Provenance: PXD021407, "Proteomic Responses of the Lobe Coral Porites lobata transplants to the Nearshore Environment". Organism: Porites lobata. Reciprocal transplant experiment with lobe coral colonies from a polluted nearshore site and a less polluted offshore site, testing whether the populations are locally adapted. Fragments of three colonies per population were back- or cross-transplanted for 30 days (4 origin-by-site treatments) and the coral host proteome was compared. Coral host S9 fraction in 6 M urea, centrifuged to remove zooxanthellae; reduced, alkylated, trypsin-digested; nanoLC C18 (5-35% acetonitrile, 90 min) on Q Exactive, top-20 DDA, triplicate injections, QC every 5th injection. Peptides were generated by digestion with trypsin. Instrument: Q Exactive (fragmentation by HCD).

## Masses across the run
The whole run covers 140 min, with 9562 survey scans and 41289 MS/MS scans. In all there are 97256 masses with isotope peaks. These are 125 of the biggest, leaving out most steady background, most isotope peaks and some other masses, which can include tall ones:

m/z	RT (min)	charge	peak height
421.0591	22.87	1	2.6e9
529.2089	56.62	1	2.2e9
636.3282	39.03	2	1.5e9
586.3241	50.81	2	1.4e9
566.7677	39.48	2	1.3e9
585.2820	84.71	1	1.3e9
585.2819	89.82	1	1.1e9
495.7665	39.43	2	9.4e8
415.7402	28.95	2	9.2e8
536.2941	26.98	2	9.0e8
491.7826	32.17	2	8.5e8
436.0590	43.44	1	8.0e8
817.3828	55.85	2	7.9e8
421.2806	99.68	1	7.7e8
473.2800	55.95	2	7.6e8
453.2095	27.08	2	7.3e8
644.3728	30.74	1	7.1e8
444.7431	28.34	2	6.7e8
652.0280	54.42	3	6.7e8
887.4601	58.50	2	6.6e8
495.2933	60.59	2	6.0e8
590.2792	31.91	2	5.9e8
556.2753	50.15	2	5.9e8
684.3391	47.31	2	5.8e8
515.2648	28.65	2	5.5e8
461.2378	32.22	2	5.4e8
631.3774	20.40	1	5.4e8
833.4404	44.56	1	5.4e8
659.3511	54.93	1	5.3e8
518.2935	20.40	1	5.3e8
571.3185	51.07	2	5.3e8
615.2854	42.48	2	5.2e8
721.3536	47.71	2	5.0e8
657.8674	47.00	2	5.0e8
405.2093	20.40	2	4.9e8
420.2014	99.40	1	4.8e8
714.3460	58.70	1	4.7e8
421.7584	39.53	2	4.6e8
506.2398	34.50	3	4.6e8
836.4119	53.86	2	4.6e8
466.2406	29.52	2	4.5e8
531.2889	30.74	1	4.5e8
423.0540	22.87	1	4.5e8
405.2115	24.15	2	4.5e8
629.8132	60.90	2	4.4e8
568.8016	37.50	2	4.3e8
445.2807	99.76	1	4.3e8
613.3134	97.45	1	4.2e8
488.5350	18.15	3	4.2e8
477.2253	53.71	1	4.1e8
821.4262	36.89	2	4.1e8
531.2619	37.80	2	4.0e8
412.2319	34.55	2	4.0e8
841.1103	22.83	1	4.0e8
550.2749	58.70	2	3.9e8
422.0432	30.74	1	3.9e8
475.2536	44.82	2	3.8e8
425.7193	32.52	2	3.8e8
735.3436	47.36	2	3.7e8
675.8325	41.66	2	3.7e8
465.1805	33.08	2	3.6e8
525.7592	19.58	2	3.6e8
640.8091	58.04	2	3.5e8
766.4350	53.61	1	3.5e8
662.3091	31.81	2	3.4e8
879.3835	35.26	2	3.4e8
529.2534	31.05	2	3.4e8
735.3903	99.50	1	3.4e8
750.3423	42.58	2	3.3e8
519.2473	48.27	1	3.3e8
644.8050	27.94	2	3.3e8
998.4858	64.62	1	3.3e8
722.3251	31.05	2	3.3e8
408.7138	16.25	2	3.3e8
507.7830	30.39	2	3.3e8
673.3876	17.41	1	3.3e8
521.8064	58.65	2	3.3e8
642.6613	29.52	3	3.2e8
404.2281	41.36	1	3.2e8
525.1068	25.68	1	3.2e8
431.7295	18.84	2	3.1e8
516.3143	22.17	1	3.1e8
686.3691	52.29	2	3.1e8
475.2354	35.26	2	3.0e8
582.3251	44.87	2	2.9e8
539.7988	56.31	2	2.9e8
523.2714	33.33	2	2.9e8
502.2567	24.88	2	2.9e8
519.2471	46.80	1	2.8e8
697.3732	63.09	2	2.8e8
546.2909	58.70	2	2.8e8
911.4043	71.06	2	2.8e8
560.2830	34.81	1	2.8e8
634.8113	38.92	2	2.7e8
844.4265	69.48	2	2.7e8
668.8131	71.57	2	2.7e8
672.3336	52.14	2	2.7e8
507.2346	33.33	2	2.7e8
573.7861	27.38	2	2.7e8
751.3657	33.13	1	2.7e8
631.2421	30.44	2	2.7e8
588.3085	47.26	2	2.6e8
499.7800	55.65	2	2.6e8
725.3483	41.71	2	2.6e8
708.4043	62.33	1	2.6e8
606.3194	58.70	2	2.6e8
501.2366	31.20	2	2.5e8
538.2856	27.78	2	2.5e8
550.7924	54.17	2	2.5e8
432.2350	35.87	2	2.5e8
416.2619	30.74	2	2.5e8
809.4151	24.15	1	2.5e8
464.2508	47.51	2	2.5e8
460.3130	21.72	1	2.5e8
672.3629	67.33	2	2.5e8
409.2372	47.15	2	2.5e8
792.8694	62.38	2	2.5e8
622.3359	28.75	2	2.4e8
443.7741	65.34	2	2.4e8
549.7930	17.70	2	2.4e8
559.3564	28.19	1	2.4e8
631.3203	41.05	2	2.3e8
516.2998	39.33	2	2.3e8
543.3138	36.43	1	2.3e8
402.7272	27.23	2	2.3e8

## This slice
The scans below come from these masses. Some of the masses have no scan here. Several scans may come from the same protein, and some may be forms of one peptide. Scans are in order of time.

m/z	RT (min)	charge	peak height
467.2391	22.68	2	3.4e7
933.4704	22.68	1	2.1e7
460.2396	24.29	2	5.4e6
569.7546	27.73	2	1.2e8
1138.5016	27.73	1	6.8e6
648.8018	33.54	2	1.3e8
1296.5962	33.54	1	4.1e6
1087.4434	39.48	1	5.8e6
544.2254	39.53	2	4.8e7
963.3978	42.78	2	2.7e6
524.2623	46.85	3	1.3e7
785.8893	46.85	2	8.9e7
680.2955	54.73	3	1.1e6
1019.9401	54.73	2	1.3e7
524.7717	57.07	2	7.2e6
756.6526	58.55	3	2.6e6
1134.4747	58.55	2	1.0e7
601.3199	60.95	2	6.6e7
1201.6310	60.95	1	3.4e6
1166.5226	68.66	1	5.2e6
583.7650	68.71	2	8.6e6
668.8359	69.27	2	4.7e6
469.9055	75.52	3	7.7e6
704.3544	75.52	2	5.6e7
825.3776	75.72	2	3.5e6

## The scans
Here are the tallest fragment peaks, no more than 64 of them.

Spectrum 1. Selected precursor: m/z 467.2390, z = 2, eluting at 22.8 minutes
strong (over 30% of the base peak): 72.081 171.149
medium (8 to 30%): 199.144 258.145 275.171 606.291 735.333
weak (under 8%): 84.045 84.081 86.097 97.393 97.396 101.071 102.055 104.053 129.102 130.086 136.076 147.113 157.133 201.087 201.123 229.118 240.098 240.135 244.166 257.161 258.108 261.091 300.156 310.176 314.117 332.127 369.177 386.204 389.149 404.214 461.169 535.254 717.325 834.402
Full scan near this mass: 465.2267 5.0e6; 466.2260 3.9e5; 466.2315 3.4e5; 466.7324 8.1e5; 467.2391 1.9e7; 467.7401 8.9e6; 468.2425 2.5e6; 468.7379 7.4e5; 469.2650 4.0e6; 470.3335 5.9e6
Ion assignments: imm. V (72.081); a2 (171.149); b2 (199.144); y6 (735.333); y5 (606.291); y2-NH3 (258.145); y2 (275.171); int VE-CO (201.123); y3-H2O (386.204); y6-H2O (717.325); y1-H2O (129.102); y7 (834.402); y2-H2O (257.161); y4 (535.254); y1 (147.113); int VE (229.118); imm. M (104.053); int EAM (332.127); int ME (261.091); int EAM-H2O (314.117); y3 (404.214); int EAME (461.169); int EQ-H2O (240.098); imm. Q (101.071); int EQ (258.108); int EA (201.087); b3-H2O (310.176); int MEQ (389.149); imm. E (102.055); imm. K-NH3 (84.081); imm. E-H2O (84.045); y1-NH3 (130.086); int VEA (300.156)
Best hit: VVEAMEQK
Certainty: very strong, 99%
Protein: 14-3-3 domain-containing protein (PLOB_00036840, A0ABN8SBA4)

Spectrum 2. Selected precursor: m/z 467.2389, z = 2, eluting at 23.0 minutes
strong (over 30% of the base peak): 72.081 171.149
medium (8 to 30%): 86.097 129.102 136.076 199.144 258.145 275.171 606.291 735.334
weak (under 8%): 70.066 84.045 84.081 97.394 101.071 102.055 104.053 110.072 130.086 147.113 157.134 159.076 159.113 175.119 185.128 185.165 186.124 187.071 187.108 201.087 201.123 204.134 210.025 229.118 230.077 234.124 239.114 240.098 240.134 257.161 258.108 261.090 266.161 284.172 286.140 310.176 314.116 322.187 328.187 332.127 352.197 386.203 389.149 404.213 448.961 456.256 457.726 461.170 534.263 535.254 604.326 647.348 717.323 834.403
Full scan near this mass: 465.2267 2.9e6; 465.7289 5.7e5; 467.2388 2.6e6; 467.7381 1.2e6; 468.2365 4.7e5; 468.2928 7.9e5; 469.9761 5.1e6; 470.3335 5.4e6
Same precursor as scan 1 and at about the same time. Shared peaks include scan 1's b2, y1, y2, y3, y4, y5, y6 and y7.
Ion assignments: imm. V (72.081); a2 (171.149); b2 (199.144); y6 (735.334); y1-H2O (129.102); y2-NH3 (258.145); y5 (606.291); y2 (275.171); y3-H2O (386.203); int VE-CO (201.123); y1 (147.113); y6-H2O (717.323); y4 (535.254); int VE (229.118); imm. M (104.053); y2-H2O (257.161); b3-H2O (310.176); int ME (261.090); imm. K-NH3 (84.081); imm. Q (101.071); y7 (834.403); imm. E (102.055); int EAM-H2O (314.116); int EA (201.087); int EAM (332.127); y1-NH3 (130.086); imm. E-H2O (84.045); y3 (404.213); int MEQ (389.149); int EAME (461.170); int EQ (258.108); b3 (328.187); int EQ-H2O (240.098)
Best hit: VVEAMEQK
Certainty: very strong, 99%
Protein: 14-3-3 domain-containing protein (PLOB_00036840, A0ABN8SBA4)

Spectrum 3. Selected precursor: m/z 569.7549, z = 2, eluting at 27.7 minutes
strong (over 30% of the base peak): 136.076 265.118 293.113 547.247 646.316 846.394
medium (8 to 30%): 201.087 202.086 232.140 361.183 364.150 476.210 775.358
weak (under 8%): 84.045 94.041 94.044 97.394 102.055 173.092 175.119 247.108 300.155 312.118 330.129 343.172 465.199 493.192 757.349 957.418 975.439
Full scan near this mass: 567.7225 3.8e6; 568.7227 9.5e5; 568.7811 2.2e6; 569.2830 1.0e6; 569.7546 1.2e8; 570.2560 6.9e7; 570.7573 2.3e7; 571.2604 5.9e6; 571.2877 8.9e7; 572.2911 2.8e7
Ion assignments: imm. Y (136.076); a2 (265.118); y8 (846.394); b2 (293.113); y5 (547.247); y6 (646.316); y3 (361.183); y7 (775.358); b3 (364.150); y2 (232.140); int EA (201.087); y4 (476.210); y9 (975.439); imm. E (102.055); b4 (493.192); int AEV (300.155); y1 (175.119); y9-H2O (957.418); int EA-CO (173.092); int EAE (330.129); y7-H2O (757.349); y3-H2O (343.172); imm. E-H2O (84.045); a4 (465.199); int EAE-H2O (312.118)
Best hit: YEAEVADEGR
Certainty: very strong, 99%
Protein: 14-3-3 domain-containing protein (PLOB_00036840, A0ABN8SBA4)

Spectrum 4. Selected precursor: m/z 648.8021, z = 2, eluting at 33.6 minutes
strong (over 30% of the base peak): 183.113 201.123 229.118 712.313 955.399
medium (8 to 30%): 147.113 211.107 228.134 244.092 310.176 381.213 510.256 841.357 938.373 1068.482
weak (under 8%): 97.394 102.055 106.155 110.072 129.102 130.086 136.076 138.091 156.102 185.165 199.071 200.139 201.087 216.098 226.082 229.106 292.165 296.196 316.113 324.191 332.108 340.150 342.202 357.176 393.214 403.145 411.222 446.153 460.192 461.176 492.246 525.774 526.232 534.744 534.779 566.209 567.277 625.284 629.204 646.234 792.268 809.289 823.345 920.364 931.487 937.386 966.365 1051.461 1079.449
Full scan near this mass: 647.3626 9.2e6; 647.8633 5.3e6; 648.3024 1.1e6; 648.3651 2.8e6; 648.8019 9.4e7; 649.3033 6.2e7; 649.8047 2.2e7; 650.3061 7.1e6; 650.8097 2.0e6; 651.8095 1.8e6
Ion assignments: a2 (201.123); b2 (229.118); y8 (955.399); y6 (712.313); y9 (1068.482); y7 (841.357); b2-H2O (211.107); int IN (228.134); y2 (310.176); y1 (147.113); y8-NH3 (938.373); y3 (381.213); int NE (244.092); y4 (510.256); y5 (625.284); y1-H2O (129.102); b3-H2O (324.191); a1 (102.055); y7-H2O (823.345); int INE (357.176); int NE-H2O (226.082); y1-NH3 (130.086); int SDEA (403.145); b5-H2O (567.277); imm. Y (136.076); int NE-CO (216.098); int DEA (316.113); int IN-CO (200.139); b3 (342.202); y8-H2O (937.386); y9-NH3 (1051.461); y9^2 (534.744); y9-NH3^2 (526.232); y2-H2O (292.165); int ESD (332.108); y4-H2O (492.246); int NESD (446.153); int EA (201.087)
Best hit: EVINESDEAYK
Certainty: very strong, 99%
Protein: 14-3-3 domain-containing protein (PLOB_00036840, A0ABN8SBA4)

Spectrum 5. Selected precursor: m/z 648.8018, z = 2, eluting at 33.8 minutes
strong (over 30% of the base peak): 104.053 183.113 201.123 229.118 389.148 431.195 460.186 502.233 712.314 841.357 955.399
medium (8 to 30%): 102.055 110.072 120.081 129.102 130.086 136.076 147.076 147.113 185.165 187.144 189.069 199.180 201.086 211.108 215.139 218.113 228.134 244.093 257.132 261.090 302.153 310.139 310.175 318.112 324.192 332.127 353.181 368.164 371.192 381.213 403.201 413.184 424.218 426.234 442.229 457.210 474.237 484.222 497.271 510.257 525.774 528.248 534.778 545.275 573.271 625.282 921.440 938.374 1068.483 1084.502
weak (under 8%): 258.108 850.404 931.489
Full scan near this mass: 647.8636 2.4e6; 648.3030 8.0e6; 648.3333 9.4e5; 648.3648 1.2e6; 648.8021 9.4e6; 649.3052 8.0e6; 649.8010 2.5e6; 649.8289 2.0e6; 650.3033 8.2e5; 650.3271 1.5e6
Same precursor as scan 4 and at about the same time. Recurring here: that scan's y2, y3, y4, y5, y6, y7, y8 and y9.
Ion assignments: a2 (201.123); y8 (955.399); b2 (229.118); y6 (712.314); y7 (841.357); y9 (1068.483); y1 (147.113); b2-H2O (211.108); y1-H2O (129.102); y2 (310.175); y8-NH3 (938.374); imm. Y (136.076); y4 (510.257); y1-NH3 (130.086); y5 (625.282); y3 (381.213); b3-H2O (324.192); a1 (102.055)
Best hit: EVINESDEAYK
Certainty: very strong, 99%
Protein: 14-3-3 domain-containing protein (PLOB_00036840, A0ABN8SBA4)

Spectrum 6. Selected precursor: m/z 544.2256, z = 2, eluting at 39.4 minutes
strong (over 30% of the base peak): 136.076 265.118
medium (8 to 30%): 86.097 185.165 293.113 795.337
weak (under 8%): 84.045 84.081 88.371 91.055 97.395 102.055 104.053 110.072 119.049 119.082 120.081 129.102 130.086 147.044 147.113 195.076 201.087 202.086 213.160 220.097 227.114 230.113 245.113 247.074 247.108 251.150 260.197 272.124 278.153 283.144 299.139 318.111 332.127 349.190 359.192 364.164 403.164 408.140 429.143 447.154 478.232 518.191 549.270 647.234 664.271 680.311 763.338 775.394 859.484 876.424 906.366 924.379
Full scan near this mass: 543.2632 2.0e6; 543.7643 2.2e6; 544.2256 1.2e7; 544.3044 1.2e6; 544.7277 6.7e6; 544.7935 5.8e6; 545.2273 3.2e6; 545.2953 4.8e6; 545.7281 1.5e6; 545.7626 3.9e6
Ion assignments: imm. Y (136.076); a2 (265.118); y7 (795.337); b2 (293.113); y1 (147.113); y3 (349.190); y5 (549.270); y8 (924.379); int AEA (272.124); y1-H2O (129.102); b3 (408.140); y6 (680.311); y2 (278.153); y1-NH3 (130.086); imm. E (102.055); int AE (201.087); imm. K-NH3 (84.081); imm. M (104.053); int DM (247.074); y4 (478.232); int EDMA (447.154); int DMA (318.111); imm. E-H2O (84.045); y8-H2O (906.366); int MAE (332.127); int MAEA (403.164)
Best hit: YEDMAEAMK
Certainty: very strong, 99%
Protein: 14-3-3 domain-containing protein (PLOB_00036840, A0ABN8SBA4)

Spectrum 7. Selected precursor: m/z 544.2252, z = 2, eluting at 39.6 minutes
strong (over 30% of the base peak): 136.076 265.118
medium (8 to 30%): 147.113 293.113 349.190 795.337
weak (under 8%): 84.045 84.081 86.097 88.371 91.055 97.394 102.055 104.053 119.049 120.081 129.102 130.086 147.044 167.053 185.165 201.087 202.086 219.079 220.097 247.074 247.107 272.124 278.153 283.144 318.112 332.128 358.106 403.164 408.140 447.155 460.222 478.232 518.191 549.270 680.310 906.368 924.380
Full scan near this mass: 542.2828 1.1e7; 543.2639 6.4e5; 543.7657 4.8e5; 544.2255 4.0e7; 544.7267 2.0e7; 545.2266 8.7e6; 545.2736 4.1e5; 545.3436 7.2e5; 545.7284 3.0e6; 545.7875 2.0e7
The same precursor as scan 6 and at about the same time. The peaks in common include scan 6's y1, y2, y3, y4, y5, y6, y7 and y8.
Ion assignments: imm. Y (136.076); a2 (265.118); y7 (795.337); b2 (293.113); y3 (349.190); y1 (147.113); y8 (924.380); int AEA (272.124); y2 (278.153); y6 (680.310); y5 (549.270); imm. E (102.055); y1-H2O (129.102); b3 (408.140); y4 (478.232); int EDMA (447.155); int AE (201.087); y1-NH3 (130.086); int DMA (318.112); imm. K-NH3 (84.081); imm. M (104.053); int DM (247.074); y8-H2O (906.368); int MAE (332.128); int MAEA (403.164); imm. E-H2O (84.045); int DM-CO (219.079); y4-H2O (460.222)
Best hit: YEDMAEAMK
Certainty: very strong, 99%
Protein: 14-3-3 domain-containing protein (PLOB_00036840, A0ABN8SBA4)

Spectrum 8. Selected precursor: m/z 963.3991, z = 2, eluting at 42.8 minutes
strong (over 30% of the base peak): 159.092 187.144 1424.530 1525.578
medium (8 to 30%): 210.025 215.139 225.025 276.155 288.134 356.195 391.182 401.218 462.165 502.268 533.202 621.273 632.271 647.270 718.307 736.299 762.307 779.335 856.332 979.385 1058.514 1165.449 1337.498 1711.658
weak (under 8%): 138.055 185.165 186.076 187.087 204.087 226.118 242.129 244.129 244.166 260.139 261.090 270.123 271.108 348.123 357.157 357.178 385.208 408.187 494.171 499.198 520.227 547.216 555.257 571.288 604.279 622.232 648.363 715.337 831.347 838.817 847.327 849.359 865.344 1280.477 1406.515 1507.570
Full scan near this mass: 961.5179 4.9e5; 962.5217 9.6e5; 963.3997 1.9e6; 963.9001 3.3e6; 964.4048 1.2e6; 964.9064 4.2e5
Ion assignments: imm. W (159.092); a2 (187.144); y13 (1424.530); y14 (1525.578); b2 (215.139); y12 (1337.498); y10 (1165.449); int WT (288.134); b3 (401.218); y5 (621.273); y2 (276.155); y8 (979.385); y3 (391.182); y6 (736.299); y15 (1711.658); y15^2 (856.332); b4 (502.268); y7-H2O (847.327); y11 (1280.477); int WT-CO (260.139); int DK (244.129); y4 (520.227); y14-H2O (1507.570); y7 (865.344); int WT-H2O (270.123); y13-H2O (1406.515); b5-H2O (571.288)
Best hit: TLWTSGDGENEDTEDKE
Certainty: very strong, 99%
Protein: 14-3-3 domain-containing protein (PLOB_00036840, A0ABN8SBA4)

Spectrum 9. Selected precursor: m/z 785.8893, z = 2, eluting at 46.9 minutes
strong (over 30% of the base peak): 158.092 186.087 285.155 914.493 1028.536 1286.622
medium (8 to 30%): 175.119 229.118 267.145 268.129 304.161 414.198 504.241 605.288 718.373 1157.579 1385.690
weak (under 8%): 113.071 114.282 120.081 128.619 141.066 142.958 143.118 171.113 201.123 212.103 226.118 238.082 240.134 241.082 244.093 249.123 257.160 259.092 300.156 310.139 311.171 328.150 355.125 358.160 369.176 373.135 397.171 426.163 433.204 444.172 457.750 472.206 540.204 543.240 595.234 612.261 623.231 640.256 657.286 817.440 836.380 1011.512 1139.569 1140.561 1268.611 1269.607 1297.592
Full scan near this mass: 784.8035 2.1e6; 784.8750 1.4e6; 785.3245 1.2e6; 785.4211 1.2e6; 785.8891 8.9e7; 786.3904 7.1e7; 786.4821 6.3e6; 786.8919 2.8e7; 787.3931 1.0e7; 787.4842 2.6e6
Ion assignments: y8 (914.493); b3 (285.155); y11 (1286.622); b2 (186.087); y9 (1028.536); a2 (158.092); y5 (605.288); y10 (1157.579); y6 (718.373); int VE (229.118); y4 (504.241); b3-NH3 (268.129); y2 (304.161); y12 (1385.690); y1 (175.119); b4 (414.198); b3-H2O (267.145); a3 (257.160); int EEN (373.135); b5 (543.240); int VEE (358.160); y7 (817.440); y11-H2O M+1 (1269.607); y11-H2O (1268.611); int EEN-H2O (355.125); y3 (433.204); int EE (259.092); y8^2 (457.750); int VE-CO (201.123); int EE-H2O (241.082); int AV (171.113); b6 (657.286); int EN (244.093); int VEEN (472.206); b6-NH3 (640.256); y10-NH3 (1140.561); int NPV (311.171); y10-H2O (1139.569); int NP (212.103); y9-NH3 (1011.512); int AV-CO (143.118); b4-NH3 (397.171); int AVE (300.156); b8-NH3 (836.380)
Best hit: NAVEENPVLTAEER
Certainty: very strong, 99%
Protein: 14-3-3 domain-containing protein (PLOB_00036840, A0ABN8SBA4)

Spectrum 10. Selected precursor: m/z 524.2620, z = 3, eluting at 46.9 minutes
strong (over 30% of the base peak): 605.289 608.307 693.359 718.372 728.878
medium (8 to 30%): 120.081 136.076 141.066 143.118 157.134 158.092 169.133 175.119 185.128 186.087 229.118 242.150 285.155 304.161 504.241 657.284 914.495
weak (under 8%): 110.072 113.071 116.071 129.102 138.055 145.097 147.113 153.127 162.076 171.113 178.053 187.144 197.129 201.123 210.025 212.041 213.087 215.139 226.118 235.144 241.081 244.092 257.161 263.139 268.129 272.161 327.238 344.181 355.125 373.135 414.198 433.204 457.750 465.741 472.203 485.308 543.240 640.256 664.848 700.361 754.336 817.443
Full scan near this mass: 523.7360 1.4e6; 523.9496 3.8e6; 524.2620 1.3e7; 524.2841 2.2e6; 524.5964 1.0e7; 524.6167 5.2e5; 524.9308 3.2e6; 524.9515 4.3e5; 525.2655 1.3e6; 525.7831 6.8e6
The same neutral mass as scan 9, in a different charge state and at about the same time. Shared peaks include scan 9's y2, y3, y4, y5, y6, y7, y8 and y8^2.
Ion assignments: y6 (718.372); y5 (605.289); a2 (158.092); b6 (657.284); y2 (304.161); int PV-CO (169.133); b3 (285.155); y1 (175.119); b2 (186.087); y4 (504.241); int AV-CO (143.118); int VE (229.118); y8 (914.495); int EEN (373.135); int LT-CO (187.144); b6-NH3 (640.256); y6-H2O (700.361); int PV (197.129); y3 (433.204); int EEN-H2O (355.125); int VE-CO (201.123); b5 (543.240); b4 (414.198); b7 (754.336); int LT (215.139); int EN (244.092); y7 (817.443); a3 (257.161); b3-NH3 (268.129); int AV (171.113); y8^2 (457.750); int VEEN (472.203)
Best hit: NAVEENPVLTAEER
Certainty: very strong, 99%
Protein: 14-3-3 domain-containing protein (PLOB_00036840, A0ABN8SBA4)

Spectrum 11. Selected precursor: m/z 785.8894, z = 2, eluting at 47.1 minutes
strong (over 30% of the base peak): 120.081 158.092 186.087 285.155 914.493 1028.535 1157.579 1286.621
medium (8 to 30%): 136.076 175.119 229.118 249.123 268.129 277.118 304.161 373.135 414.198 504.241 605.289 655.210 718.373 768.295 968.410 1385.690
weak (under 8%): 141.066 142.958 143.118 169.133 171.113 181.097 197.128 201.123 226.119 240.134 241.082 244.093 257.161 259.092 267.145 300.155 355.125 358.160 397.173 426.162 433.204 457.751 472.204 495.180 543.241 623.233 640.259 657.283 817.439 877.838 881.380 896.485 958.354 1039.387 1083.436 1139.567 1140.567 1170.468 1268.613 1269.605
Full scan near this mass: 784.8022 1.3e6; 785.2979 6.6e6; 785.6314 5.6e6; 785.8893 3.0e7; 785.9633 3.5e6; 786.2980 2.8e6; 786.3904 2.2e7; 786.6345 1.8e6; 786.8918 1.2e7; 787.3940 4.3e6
Same neutral mass as scan 10, in a different charge state and at about the same time. Shared peaks include that scan's y2, y3, y4, y5, y6, y7, y8 and y8^2.
Ion assignments: y8 (914.493); b3 (285.155); b2 (186.087); y11 (1286.621); y9 (1028.535); a2 (158.092); y10 (1157.579); y5 (605.289); y6 (718.373); y1 (175.119); int VE (229.118); y4 (504.241); y2 (304.161); b3-NH3 (268.129); y12 (1385.690); b4 (414.198); int EEN (373.135); y7 (817.439); int EEN-H2O (355.125); b3-H2O (267.145); y3 (433.204); a3 (257.161); y8^2 (457.751); int VEE (358.160); b5 (543.241); y11-NH3 (1269.605); int EE (259.092); int VE-CO (201.123); int EE-H2O (241.082); int VEEN (472.204); y11-H2O (1268.613); int AV (171.113); b6-NH3 (640.259); b6 (657.283); int EN (244.093); int AV-CO (143.118); int PV-CO (169.133); y8-H2O (896.485); b4-NH3 (397.173); int PV (197.128); y10-H2O M+1 (1140.567); int AVE (300.155); y10-H2O (1139.567)
Best hit: NAVEENPVLTAEER
Certainty: very strong, 99%
Protein: 14-3-3 domain-containing protein (PLOB_00036840, A0ABN8SBA4)

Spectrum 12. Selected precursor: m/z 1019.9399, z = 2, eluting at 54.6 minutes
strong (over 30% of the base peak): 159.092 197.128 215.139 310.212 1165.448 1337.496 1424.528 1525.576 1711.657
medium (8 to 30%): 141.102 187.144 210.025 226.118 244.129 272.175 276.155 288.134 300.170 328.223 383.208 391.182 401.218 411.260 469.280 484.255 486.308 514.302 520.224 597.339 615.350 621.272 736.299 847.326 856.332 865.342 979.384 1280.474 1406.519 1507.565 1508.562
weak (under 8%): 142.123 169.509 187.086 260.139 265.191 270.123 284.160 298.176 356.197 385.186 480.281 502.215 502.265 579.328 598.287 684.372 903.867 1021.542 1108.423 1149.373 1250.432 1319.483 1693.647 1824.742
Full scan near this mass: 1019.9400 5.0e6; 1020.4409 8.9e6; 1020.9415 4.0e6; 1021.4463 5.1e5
Compared with scan 8, the neutral mass is about 113.08 Da heavier. Recurring here: scan 8's y8, y10, y11, y12, y13, y14, y15 and y15^2. Moved by the same mass: scan 8's b2 to 328.223 (b3 here), b3 to 514.302 (b4 here), b4 to 615.350 (b5 here).
Ion assignments: b3-H2O (310.212); y14 (1525.576); y13 (1424.528); imm. W (159.092); y12 (1337.496); y10 (1165.448); b2-H2O (197.128); b2 (215.139); y15 (1711.657); int LW (300.170); y5 (621.272); y3 (391.182); b4 (514.302); a4 (486.308); int LW-CO (272.175); y2 (276.155); y6 (736.299); y8 (979.384); a2 (187.144); int TLW (401.218); int WT (288.134); y11 (1280.474); b3 (328.223); int DK (244.129); y15^2 (856.332); y14-NH3 (1508.562); y4 (520.224); y14-H2O (1507.565); y7 (865.342); b5 (615.350); int TLW-H2O (383.208); b5-H2O (597.339); y7-H2O (847.326); y13-H2O (1406.519); y16 (1824.742); int TLWT (502.265); y15-H2O (1693.647); y4-H2O (502.215); y9 (1108.423); b6-H2O (684.372); y16-H2O^2 (903.867); int WT-H2O (270.123); int WT-CO (260.139); y12-H2O (1319.483)
Best hit: LTLWTSGDGENEDTEDKE
Certainty: very strong, 99%
Protein: 14-3-3 domain-containing protein (PLOB_00036840, A0ABN8SBA4)

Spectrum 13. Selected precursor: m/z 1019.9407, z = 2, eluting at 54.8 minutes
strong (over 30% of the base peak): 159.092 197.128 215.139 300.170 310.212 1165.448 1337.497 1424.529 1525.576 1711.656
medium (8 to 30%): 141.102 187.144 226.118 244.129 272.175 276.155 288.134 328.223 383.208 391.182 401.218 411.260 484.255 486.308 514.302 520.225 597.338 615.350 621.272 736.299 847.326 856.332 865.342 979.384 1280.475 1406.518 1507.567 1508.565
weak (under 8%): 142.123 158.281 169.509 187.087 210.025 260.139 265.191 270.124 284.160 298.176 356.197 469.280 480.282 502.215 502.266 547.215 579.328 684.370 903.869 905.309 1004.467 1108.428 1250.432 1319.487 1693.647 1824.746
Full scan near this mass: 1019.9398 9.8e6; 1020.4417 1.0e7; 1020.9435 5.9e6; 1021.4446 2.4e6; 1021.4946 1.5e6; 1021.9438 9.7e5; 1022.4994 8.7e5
The same precursor as scan 12 and at about the same time. The peaks in common include scan 12's y10, y11, y12, y13, y14, y15, y15^2 and y16.
Ion assignments: y14 (1525.576); b3-H2O (310.212); y13 (1424.529); imm. W (159.092); y10 (1165.448); y12 (1337.497); b2-H2O (197.128); y15 (1711.656); b2 (215.139); int LW (300.170); b4 (514.302); y5 (621.272); y3 (391.182); y8 (979.384); a4 (486.308); int LW-CO (272.175); y6 (736.299); y2 (276.155); a2 (187.144); int TLW (401.218); y11 (1280.475); int WT (288.134); b3 (328.223); int DK (244.129); b5 (615.350); y14-H2O M+1 (1508.565); int TLW-H2O (383.208); y14-H2O (1507.567); y4 (520.225); y15^2 (856.332); y7-H2O (847.326); y7 (865.342); b5-H2O (597.338); y13-H2O (1406.518); y16-H2O^2 (903.869); y9 (1108.428); b6-H2O (684.370); int WT-H2O (270.124); y4-H2O (502.215); int TLWT (502.266); y16 (1824.746); int WT-CO (260.139); y15-H2O (1693.647); y12-H2O (1319.487)
Best hit: LTLWTSGDGENEDTEDKE
Certainty: very strong, 99%
Protein: 14-3-3 domain-containing protein (PLOB_00036840, A0ABN8SBA4)

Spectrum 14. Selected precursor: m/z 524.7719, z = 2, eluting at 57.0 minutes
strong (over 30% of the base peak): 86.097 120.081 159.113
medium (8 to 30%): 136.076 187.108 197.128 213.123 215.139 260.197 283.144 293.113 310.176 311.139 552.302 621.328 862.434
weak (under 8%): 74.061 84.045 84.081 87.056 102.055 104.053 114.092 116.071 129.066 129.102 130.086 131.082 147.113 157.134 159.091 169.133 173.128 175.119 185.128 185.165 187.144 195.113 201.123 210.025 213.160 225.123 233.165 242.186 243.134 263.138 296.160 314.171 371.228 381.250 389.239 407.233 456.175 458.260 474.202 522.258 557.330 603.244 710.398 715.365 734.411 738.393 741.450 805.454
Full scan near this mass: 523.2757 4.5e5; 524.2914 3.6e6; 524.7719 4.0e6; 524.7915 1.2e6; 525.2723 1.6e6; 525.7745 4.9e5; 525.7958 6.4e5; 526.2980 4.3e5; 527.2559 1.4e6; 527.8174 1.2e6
Ion assignments: a2 (159.113); imm. L/I (86.097); imm. F (120.081); int EI-CO (215.139); b2 (187.108); imm. Y (136.076); y6 (862.434); y4 (552.302); y2 (260.197); int FY-CO (283.144); int YE (293.113); int FY (311.139); y1-H2O (129.102); y5 (715.365); y1 (147.113); int EI (243.134); int FYYE (603.244); int FYY (474.202); y1-NH3 (130.086); int YYE (456.175); imm. K-NH3 (84.081); imm. E-H2O (84.045); y3-H2O (371.228); y3 (389.239); int EI-H2O (225.123); imm. E (102.055); y2-H2O (242.186)
Best hit: SVFYYEIK
Certainty: very strong, 99%
Protein: 14-3-3 domain-containing protein (PLOB_00036840, A0ABN8SBA4)

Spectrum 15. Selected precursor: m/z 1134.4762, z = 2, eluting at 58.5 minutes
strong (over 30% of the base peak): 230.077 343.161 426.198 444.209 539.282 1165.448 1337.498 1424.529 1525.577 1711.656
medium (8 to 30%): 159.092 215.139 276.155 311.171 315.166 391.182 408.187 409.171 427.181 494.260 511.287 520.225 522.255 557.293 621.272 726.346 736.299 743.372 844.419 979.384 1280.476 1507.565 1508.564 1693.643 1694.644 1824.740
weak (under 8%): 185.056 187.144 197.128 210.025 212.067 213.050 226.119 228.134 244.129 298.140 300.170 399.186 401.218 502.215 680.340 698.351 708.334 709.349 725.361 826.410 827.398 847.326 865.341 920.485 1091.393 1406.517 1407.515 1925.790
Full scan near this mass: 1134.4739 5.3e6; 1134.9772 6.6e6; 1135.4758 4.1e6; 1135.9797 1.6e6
Relative to scan 13, the neutral mass is about 229.07 Da heavier. Shared peaks include scan 13's y8, y10, y11, y12, y13, y14, y15 and y16. Shifted by that mass: that scan's b2 to 444.209 (b4 here), b3 to 557.293 (b5 here), b4 to 743.372 (b6 here), b5 to 844.419 (b7 here).
Ion assignments: b4-H2O (426.198); y14 (1525.577); b2 (230.077); y15 (1711.656); b5-H2O (539.282); y13 (1424.529); b4 (444.209); y10 (1165.448); y12 (1337.498); b3 (343.161); y5 (621.272); b6 (743.372); y6 (736.299); b5 (557.293); y16 (1824.740); y8 (979.384); y3 (391.182); y2 (276.155); b6-NH3 (726.346); y15-NH3 (1694.644); y15-H2O (1693.643); int LT (215.139); y11 (1280.476); imm. W (159.092); y14-H2O M+1 (1508.564); y4 (520.225); y14-H2O (1507.565); a3 (315.166); b4-NH3 (427.181); b7 (844.419); y17 (1925.790); int DK (244.129); y7 (865.341); b6-H2O (725.361); int NL (228.134); int LW (300.170); b7-NH3 (827.398); int LT-CO (187.144); y13-H2O M+1 (1407.515); y7-H2O (847.326); y13-H2O (1406.517); b2-H2O (212.067); b7-H2O (826.410); int TLW (401.218); y9-NH3 (1091.393); int LT-H2O (197.128); y4-H2O (502.215); b2-NH3 (213.050)
Best hit: DNLTLWTSGDGENEDTEDKE
Certainty: very strong, 99%
Protein: 14-3-3 domain-containing protein (PLOB_00036840, A0ABN8SBA4)

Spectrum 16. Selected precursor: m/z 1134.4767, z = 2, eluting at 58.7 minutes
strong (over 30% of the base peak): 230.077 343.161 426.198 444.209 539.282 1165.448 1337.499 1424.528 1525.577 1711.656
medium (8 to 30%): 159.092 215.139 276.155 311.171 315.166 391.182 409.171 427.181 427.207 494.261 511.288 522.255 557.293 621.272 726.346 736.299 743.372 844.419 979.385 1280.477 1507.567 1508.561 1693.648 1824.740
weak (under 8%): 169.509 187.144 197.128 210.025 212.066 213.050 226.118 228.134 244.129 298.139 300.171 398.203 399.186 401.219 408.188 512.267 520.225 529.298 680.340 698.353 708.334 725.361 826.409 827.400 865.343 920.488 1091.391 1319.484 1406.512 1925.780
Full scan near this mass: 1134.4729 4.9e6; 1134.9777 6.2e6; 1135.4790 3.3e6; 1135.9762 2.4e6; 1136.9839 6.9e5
Same precursor as scan 15 and at about the same time. Shared peaks include that scan's y10, y11, y12, y13, y14, y15, y16 and y17.
Ion assignments: b4-H2O (426.198); y14 (1525.577); b2 (230.077); y15 (1711.656); y13 (1424.528); b5-H2O (539.282); b4 (444.209); y10 (1165.448); b3 (343.161); y12 (1337.499); y5 (621.272); b6 (743.372); y16 (1824.740); y8 (979.385); y6 (736.299); y3 (391.182); b5 (557.293); b6-NH3 (726.346); y2 (276.155); imm. W (159.092); y15-H2O (1693.648); y11 (1280.477); int LT (215.139); y14-NH3 (1508.561); b7 (844.419); y14-H2O (1507.567); a3 (315.166); b4-NH3 (427.181); y4 (520.225); b6-H2O (725.361); int DK (244.129); y7 (865.343); b2-H2O (212.066); b7-NH3 (827.400); y17 (1925.780); int LT-CO (187.144); int LW (300.171); b7-H2O (826.409); y13-H2O (1406.512); int NL (228.134); int LT-H2O (197.128); int TLW (401.219); b2-NH3 (213.050); a5 (529.298); y12-H2O (1319.484); y9-NH3 (1091.391)
Best hit: DNLTLWTSGDGENEDTEDKE
Certainty: very strong, 99%
Protein: 14-3-3 domain-containing protein (PLOB_00036840, A0ABN8SBA4)

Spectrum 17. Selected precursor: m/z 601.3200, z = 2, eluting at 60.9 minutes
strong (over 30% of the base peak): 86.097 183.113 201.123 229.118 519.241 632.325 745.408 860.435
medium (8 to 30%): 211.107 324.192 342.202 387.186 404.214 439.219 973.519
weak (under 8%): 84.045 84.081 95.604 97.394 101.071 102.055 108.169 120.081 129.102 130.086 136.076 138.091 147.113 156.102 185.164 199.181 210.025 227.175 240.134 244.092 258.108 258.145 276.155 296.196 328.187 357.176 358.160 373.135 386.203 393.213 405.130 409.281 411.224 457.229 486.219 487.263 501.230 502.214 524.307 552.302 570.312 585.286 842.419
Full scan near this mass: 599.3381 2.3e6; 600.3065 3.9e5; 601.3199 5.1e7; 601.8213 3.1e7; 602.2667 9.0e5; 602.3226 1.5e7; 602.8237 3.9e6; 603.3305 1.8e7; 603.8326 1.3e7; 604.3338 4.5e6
Ion assignments: a2 (201.123); imm. L/I (86.097); b2 (229.118); y7 (860.435); y5 (632.325); y6 (745.408); y4 (519.241); y8 (973.519); b4-H2O (439.219); b2-H2O (211.107); b3-H2O (324.192); b3 (342.202); y3-NH3 (387.186); y3 (404.214); y1 (147.113); y3-H2O (386.203); y2 (276.155); b4 (457.229); a1 (102.055); y2-H2O (258.145); int DQ (244.092); y1-NH3 (130.086); imm. E-H2O (84.045); int LL (227.175); y7-H2O (842.419); b5-H2O (552.302); int LL-CO (199.181); imm. K-NH3 (84.081); int QE (258.108); y4-NH3 (502.214); int LDQ (357.176); y1-H2O (129.102); int LDQE (486.219); imm. Q (101.071); b5 (570.312); y8^2 (487.263); int DQE (373.135); int VLD (328.187); y4-H2O (501.230)
Best hit: EVLDLLDQEK
Certainty: very strong, 99%
Protein: 14-3-3 domain-containing protein (PLOB_00036840, A0ABN8SBA4)

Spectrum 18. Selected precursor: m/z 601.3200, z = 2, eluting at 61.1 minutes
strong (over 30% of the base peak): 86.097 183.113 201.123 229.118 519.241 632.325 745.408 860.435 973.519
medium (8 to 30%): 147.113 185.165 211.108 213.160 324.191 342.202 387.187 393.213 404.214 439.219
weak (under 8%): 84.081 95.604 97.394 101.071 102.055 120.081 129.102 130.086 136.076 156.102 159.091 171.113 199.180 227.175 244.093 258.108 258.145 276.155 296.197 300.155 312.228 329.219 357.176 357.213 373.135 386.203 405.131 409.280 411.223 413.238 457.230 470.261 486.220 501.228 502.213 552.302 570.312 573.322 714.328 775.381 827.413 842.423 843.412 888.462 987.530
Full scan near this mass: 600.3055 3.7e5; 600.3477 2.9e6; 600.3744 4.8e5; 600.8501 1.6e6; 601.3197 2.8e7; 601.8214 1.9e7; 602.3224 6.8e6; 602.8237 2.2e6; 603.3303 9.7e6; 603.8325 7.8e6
The same precursor as scan 17 and at about the same time. Recurring here: scan 17's y1, y2, y3, y4, y5, y6, y7 and y8.
Ion assignments: a2 (201.123); imm. L/I (86.097); b2 (229.118); y7 (860.435); y5 (632.325); y4 (519.241); y8 (973.519); y6 (745.408); b4-H2O (439.219); b2-H2O (211.108); b3-H2O (324.191); b3 (342.202); y3 (404.214); y3-NH3 (387.187); y1 (147.113); a1 (102.055); y3-H2O (386.203); y2 (276.155); y2-H2O (258.145); b4 (457.230); int LDQ (357.176); int DQ (244.093); y1-NH3 (130.086); int LL-CO (199.180); int DQE (373.135); y1-H2O (129.102); imm. K-NH3 (84.081); b5-H2O (552.302); int QE (258.108); int LL (227.175); int LDQE (486.220); imm. Q (101.071); y7-NH3 (843.412); b5 (570.312); y4-H2O (501.228); int LLDQ (470.261); y7-H2O (842.423); y4-NH3 (502.213)
Best hit: EVLDLLDQEK
Certainty: very strong, 99%
Protein: 14-3-3 domain-containing protein (PLOB_00036840, A0ABN8SBA4)
Probable second peptide in the scan: VLVISDPLTDK [z=2] - b2 (213.160); b3 (312.228); y5 (573.322); y7 (775.381); y8 (888.462); y9 (987.530)

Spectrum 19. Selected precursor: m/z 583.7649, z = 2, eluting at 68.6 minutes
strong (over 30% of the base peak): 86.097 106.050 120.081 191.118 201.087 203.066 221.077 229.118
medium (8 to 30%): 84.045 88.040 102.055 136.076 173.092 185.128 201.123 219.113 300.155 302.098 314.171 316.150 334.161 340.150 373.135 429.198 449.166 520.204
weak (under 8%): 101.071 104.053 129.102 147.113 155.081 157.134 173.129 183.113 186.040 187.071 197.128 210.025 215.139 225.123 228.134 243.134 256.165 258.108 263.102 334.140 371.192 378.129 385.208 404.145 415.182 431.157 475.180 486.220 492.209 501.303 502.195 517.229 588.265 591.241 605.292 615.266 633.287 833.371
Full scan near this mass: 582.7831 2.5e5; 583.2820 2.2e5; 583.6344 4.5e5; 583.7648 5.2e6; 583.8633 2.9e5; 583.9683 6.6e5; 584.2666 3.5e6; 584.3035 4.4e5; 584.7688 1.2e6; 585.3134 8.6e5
Ion assignments: imm. L/I (86.097); y1 (106.050); imm. F (120.081); y2 (221.077); int AE (201.087); int LD (229.118); a2 (191.118); y2-H2O (203.066); b5 (520.204); int IAE (314.171); int DDA (302.098); b2 (219.113); y3-H2O (316.150); y1-H2O (88.040); int AI (185.128); b4 (449.166); int LD-CO (201.123); int DAI (300.155); int AELD (429.198); imm. E (102.055); y3 (334.161); int AE-CO (173.092); imm. E-H2O (84.045); int EL-H2O (225.123); int DDAI (415.182); int FDD (378.129); int EL-CO (215.139); b6 (633.287); a5 (492.209); int DA (187.071); int AI-CO (157.134); int DAIA (371.192); b3 (334.140); int EL (243.134); int AIA (256.165); int FD (263.102); a6 (605.292); b8 (833.371); b5-H2O (502.195); b4-H2O (431.157); int AIAE (385.208)
Best hit: AFDDAIAELDS
Certainty: very strong, 99%
Protein: 14-3-3 domain-containing protein (PLOB_00036840, A0ABN8SBA4)

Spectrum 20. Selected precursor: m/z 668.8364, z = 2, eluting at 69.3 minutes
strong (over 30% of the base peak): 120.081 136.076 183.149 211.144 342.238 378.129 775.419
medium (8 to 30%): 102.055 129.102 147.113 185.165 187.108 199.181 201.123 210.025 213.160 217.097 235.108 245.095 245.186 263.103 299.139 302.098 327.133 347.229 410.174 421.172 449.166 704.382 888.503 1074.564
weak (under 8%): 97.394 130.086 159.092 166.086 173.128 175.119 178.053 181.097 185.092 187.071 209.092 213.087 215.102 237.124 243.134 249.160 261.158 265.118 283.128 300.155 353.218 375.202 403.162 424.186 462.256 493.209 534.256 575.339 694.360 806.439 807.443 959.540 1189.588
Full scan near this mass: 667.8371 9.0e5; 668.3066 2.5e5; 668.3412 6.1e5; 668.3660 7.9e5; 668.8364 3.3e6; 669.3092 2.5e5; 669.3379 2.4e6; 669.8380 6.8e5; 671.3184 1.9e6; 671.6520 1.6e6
Ion assignments: imm. F (120.081); y7 (775.419); b3 (378.129); b2 (263.103); y8 (888.503); b4 (449.166); a2 (235.108); y1 (147.113); int DDA (302.098); a4 (421.172); y10 (1074.564); y3 (347.229); y6 (704.382); int SL (201.123); b2-H2O (245.095); y1-H2O (129.102); imm. E (102.055); int SL-CO (173.128); y5 (575.339); y4 (462.256); y9 (959.540); y1-NH3 (130.086); int DA (187.071); int EL (243.134); y11 (1189.588); int DAI (300.155)
Best hit: FDDAIAELDSLK
Certainty: very strong, 99%
Protein: 14-3-3 domain-containing protein (PLOB_00036840, A0ABN8SBA4)

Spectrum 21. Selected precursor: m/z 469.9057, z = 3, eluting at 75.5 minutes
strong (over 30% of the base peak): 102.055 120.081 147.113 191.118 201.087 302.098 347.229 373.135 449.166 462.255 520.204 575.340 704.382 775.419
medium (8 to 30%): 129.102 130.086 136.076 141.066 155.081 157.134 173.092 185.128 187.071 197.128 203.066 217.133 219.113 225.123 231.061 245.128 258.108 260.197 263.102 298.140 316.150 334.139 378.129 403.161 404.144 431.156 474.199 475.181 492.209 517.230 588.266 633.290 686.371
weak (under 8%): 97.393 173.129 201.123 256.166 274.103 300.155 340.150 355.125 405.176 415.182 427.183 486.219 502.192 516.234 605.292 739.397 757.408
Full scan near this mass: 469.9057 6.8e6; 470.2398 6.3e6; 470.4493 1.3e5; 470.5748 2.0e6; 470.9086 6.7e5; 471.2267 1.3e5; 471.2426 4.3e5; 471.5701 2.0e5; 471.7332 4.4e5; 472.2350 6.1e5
Compared with scan 20, this peptide measures about 71.04 Da heavier. Shared peaks include scan 20's y1, y3, y4, y5, y6 and y7. Moved by the same mass: scan 20's b2 to 334.139 (b3 here), b3 to 449.166 (b4 here), b4 to 520.204 (b5 here).
Ion assignments: imm. F (120.081); y7 (775.419); y5 (575.340); int DDA (302.098); y6 (704.382); y3 (347.229); y4 (462.255); a2 (191.118); y1 (147.113); b5 (520.204); imm. E (102.055); b4 (449.166); int AE (201.087); int AE-CO (173.092); b2 (219.113); int FDD (378.129); int DD (231.061); b3 (334.139); y2 (260.197); y1-H2O (129.102); a5 (492.209); y6-H2O (686.371); int LDS (316.150); int AI-CO (157.134); y1-NH3 (130.086); b4-H2O (431.156); int LDS-H2O (298.140); int AI (185.128); b6 (633.290); int DA (187.071); int DS (203.066); int FD (263.102); int DAI (300.155); int SL-CO (173.129); b5-H2O (502.192); int AIA (256.166); a6 (605.292); int SL (201.123); int DDAI (415.182); y7-H2O (757.408)
Best hit: AFDDAIAELDSLK
Certainty: very strong, 99%
Protein: 14-3-3 domain-containing protein (PLOB_00036840, A0ABN8SBA4)

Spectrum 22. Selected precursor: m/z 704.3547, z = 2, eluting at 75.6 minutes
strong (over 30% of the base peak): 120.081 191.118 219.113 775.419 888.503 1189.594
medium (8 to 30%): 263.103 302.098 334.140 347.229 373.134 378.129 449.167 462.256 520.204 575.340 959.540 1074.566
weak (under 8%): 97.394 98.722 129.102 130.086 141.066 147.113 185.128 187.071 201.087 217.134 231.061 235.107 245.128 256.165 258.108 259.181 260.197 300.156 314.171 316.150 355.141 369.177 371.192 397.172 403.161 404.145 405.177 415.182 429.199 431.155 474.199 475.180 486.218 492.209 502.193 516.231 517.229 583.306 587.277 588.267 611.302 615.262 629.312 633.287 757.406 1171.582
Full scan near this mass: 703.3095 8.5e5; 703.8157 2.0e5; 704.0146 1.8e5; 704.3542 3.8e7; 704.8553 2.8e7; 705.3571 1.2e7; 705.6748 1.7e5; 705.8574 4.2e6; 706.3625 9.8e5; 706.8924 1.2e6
The same neutral mass as scan 21, in a different charge state and at about the same time. Shared peaks include that scan's b5, b6, y1, y2, y3, y4, y5 and y7.
Ion assignments: a2 (191.118); y7 (775.419); imm. F (120.081); y8 (888.503); b2 (219.113); y11 (1189.594); int DDA (302.098); b5 (520.204); y9 (959.540); y5 (575.340); b3 (334.140); y10 (1074.566); y3 (347.229); y4 (462.256); b4 (449.167); int FD (263.103); int FDD (378.129); y1 (147.113); a5 (492.209); int DDAI (415.182); int DAI (300.156); b4-H2O (431.155); b5-H2O (502.193); y2 (260.197); y1-NH3 (130.086); y11-H2O (1171.582); int AELD (429.199); int AI (185.128); int DD (231.061); int DA (187.071); b6 (633.287); int DAIA (371.192); int AE (201.087); y1-H2O (129.102); y7-H2O (757.406); int IAE (314.171); int AIA (256.165); int FD-CO (235.107); int LDS (316.150)
Best hit: AFDDAIAELDSLK
Certainty: very strong, 99%
Protein: 14-3-3 domain-containing protein (PLOB_00036840, A0ABN8SBA4)

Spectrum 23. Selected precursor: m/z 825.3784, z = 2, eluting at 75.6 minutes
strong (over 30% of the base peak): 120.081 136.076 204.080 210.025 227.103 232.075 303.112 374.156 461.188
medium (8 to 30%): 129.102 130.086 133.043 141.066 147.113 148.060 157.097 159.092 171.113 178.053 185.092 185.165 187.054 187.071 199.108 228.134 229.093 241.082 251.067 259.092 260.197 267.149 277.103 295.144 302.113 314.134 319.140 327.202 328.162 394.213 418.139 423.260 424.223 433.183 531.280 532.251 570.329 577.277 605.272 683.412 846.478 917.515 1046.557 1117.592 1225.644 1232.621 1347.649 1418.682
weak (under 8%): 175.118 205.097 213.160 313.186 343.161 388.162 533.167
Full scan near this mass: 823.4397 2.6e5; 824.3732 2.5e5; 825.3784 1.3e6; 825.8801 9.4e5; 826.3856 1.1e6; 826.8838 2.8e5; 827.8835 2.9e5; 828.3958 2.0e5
Ion assignments: a2 (204.080); b2 (232.075); b3 (303.112); imm. F (120.081); imm. Y (136.076); y12 (1418.682); y4 (570.329); y1 (147.113); y11 (1347.649); y3 (423.260); a1 (133.043); y8 (1046.557); y7 (917.515); y1-H2O (129.102); y9 (1117.592); y2 (260.197); y10 (1232.621); y5 (683.412); y1-NH3 (130.086); y6 (846.478); b4 (418.139); int YIF (424.223); int AD (187.071); b5 (533.167)
Best hit: C[+57.0215]AADDAEAYIFYLK
Certainty: very strong, 99%
Protein: 14-3-3 domain-containing protein (PLOB_00036840, A0ABN8SBA4)

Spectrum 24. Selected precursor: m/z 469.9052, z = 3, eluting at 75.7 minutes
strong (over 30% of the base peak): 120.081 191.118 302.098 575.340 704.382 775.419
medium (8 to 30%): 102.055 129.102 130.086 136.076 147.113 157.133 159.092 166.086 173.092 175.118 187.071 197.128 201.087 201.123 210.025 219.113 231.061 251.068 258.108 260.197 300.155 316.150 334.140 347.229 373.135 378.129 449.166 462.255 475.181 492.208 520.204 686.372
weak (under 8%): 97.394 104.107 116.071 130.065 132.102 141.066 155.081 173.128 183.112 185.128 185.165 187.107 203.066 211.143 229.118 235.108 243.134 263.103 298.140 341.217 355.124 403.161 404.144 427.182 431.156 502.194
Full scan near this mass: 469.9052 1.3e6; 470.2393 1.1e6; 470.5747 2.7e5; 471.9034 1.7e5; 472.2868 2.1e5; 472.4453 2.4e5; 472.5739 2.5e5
Same neutral mass as scan 22, at another charge and at about the same time. Shared peaks include that scan's b4, b5, y1, y2, y3, y4, y5 and y7.
Ion assignments: imm. F (120.081); y7 (775.419); y5 (575.340); y6 (704.382); int DDA (302.098); a2 (191.118); b5 (520.204); y3 (347.229); y4 (462.255); y1 (147.113); imm. E (102.055); int AE (201.087); int AE-CO (173.092); y1-H2O (129.102); b2 (219.113); b4 (449.166); int FDD (378.129); y6-H2O (686.372); int DD (231.061); y1-NH3 (130.086); y2 (260.197); int DAI (300.155); a5 (492.208); int DA (187.071); int SL (201.123); int AI-CO (157.133); int LDS (316.150); b3 (334.140); int AI (185.128); b5-H2O (502.194); int LDS-H2O (298.140); int SL-CO (173.128); int LD (229.118); int FD-CO (235.108); int FD (263.103); int EL (243.134); b4-H2O (431.156); int DS (203.066); int SL-H2O (183.112)
Best hit: AFDDAIAELDSLK
Certainty: very strong, 99%
Protein: 14-3-3 domain-containing protein (PLOB_00036840, A0ABN8SBA4)

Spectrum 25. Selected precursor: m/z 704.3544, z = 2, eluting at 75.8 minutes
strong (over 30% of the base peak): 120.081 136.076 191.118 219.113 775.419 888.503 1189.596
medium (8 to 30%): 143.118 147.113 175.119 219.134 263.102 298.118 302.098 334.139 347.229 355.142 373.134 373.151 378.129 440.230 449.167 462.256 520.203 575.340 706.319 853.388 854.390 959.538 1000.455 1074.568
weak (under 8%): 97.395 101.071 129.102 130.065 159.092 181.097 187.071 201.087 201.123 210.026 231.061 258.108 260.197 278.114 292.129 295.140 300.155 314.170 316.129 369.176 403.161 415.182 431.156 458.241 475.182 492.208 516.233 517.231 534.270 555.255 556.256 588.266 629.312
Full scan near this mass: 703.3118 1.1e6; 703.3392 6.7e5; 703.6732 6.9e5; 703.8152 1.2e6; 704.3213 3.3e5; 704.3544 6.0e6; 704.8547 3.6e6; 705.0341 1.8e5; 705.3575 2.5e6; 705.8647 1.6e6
The same neutral mass as scan 24, in a different charge state and at about the same time. The peaks in common include scan 24's b4, b5, y1, y2, y3, y4, y5 and y7.
Ion assignments: a2 (191.118); imm. F (120.081); y7 (775.419); y8 (888.503); b2 (219.113); y11 (1189.596); int DDA (302.098); b5 (520.203); y3 (347.229); b3 (334.139); y5 (575.340); y9 (959.538); y10 (1074.568); b4 (449.167); y4 (462.256); int FD (263.102); y1 (147.113); int FDD (378.129); a5 (492.208); b4-H2O (431.156); b3-H2O (316.129); int SL (201.123); y1-H2O (129.102); int DAI (300.155); int IAE (314.170); int AE (201.087); y2 (260.197); int DD (231.061); int DA (187.071); int DDAI (415.182)
Best hit: AFDDAIAELDSLK
Certainty: very strong, 99%
Protein: 14-3-3 domain-containing protein (PLOB_00036840, A0ABN8SBA4)

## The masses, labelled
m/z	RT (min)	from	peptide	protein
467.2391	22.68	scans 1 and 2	VVEAMEQK	14-3-3 domain-containing protein (A0ABN8SBA4)
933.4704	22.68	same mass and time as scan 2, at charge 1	VVEAMEQK	14-3-3 domain-containing protein (A0ABN8SBA4)
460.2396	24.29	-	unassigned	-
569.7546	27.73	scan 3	YEAEVADEGR	14-3-3 domain-containing protein (A0ABN8SBA4)
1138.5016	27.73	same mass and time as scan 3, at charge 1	YEAEVADEGR	14-3-3 domain-containing protein (A0ABN8SBA4)
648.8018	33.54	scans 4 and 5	EVINESDEAYK	14-3-3 domain-containing protein (A0ABN8SBA4)
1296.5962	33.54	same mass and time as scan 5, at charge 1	EVINESDEAYK	14-3-3 domain-containing protein (A0ABN8SBA4)
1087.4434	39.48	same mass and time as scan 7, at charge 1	YEDMAEAMK	14-3-3 domain-containing protein (A0ABN8SBA4)
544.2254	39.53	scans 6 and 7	YEDMAEAMK	14-3-3 domain-containing protein (A0ABN8SBA4)
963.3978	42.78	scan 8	TLWTSGDGENEDTEDKE	14-3-3 domain-containing protein (A0ABN8SBA4)
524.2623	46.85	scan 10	NAVEENPVLTAEER	14-3-3 domain-containing protein (A0ABN8SBA4)
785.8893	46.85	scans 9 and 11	NAVEENPVLTAEER	14-3-3 domain-containing protein (A0ABN8SBA4)
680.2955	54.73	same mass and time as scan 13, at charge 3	LTLWTSGDGENEDTEDKE	14-3-3 domain-containing protein (A0ABN8SBA4)
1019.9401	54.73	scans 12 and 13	LTLWTSGDGENEDTEDKE	14-3-3 domain-containing protein (A0ABN8SBA4)
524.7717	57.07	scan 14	SVFYYEIK	14-3-3 domain-containing protein (A0ABN8SBA4)
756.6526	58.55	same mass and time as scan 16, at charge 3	DNLTLWTSGDGENEDTEDKE	14-3-3 domain-containing protein (A0ABN8SBA4)
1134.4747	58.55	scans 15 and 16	DNLTLWTSGDGENEDTEDKE	14-3-3 domain-containing protein (A0ABN8SBA4)
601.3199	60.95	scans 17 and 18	EVLDLLDQEK	14-3-3 domain-containing protein (A0ABN8SBA4)
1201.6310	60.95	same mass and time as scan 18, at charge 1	EVLDLLDQEK	14-3-3 domain-containing protein (A0ABN8SBA4)
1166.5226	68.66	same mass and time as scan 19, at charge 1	AFDDAIAELDS	14-3-3 domain-containing protein (A0ABN8SBA4)
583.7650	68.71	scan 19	AFDDAIAELDS	14-3-3 domain-containing protein (A0ABN8SBA4)
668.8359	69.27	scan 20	FDDAIAELDSLK	14-3-3 domain-containing protein (A0ABN8SBA4)
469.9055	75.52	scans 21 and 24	AFDDAIAELDSLK	14-3-3 domain-containing protein (A0ABN8SBA4)
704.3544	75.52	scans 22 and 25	AFDDAIAELDSLK	14-3-3 domain-containing protein (A0ABN8SBA4)
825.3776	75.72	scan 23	C[+57.0215]AADDAEAYIFYLK	14-3-3 domain-containing protein (A0ABN8SBA4)

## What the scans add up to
- Scans 1, 2, 3, 4, 5, 6, 7, 8, 9, 10, 11, 12, 13, 14, 15, 16, 17, 18, 19, 20, 21, 22, 23, 24 and 25: 14 peptides of 14-3-3 domain-containing protein (PLOB_00036840, A0ABN8SBA4). These scans cover residues 20-42, 62-69, 98-107, 114-127, 135-144, 147-157, 182-189, 202-214 and 230-249 of its 249 residues.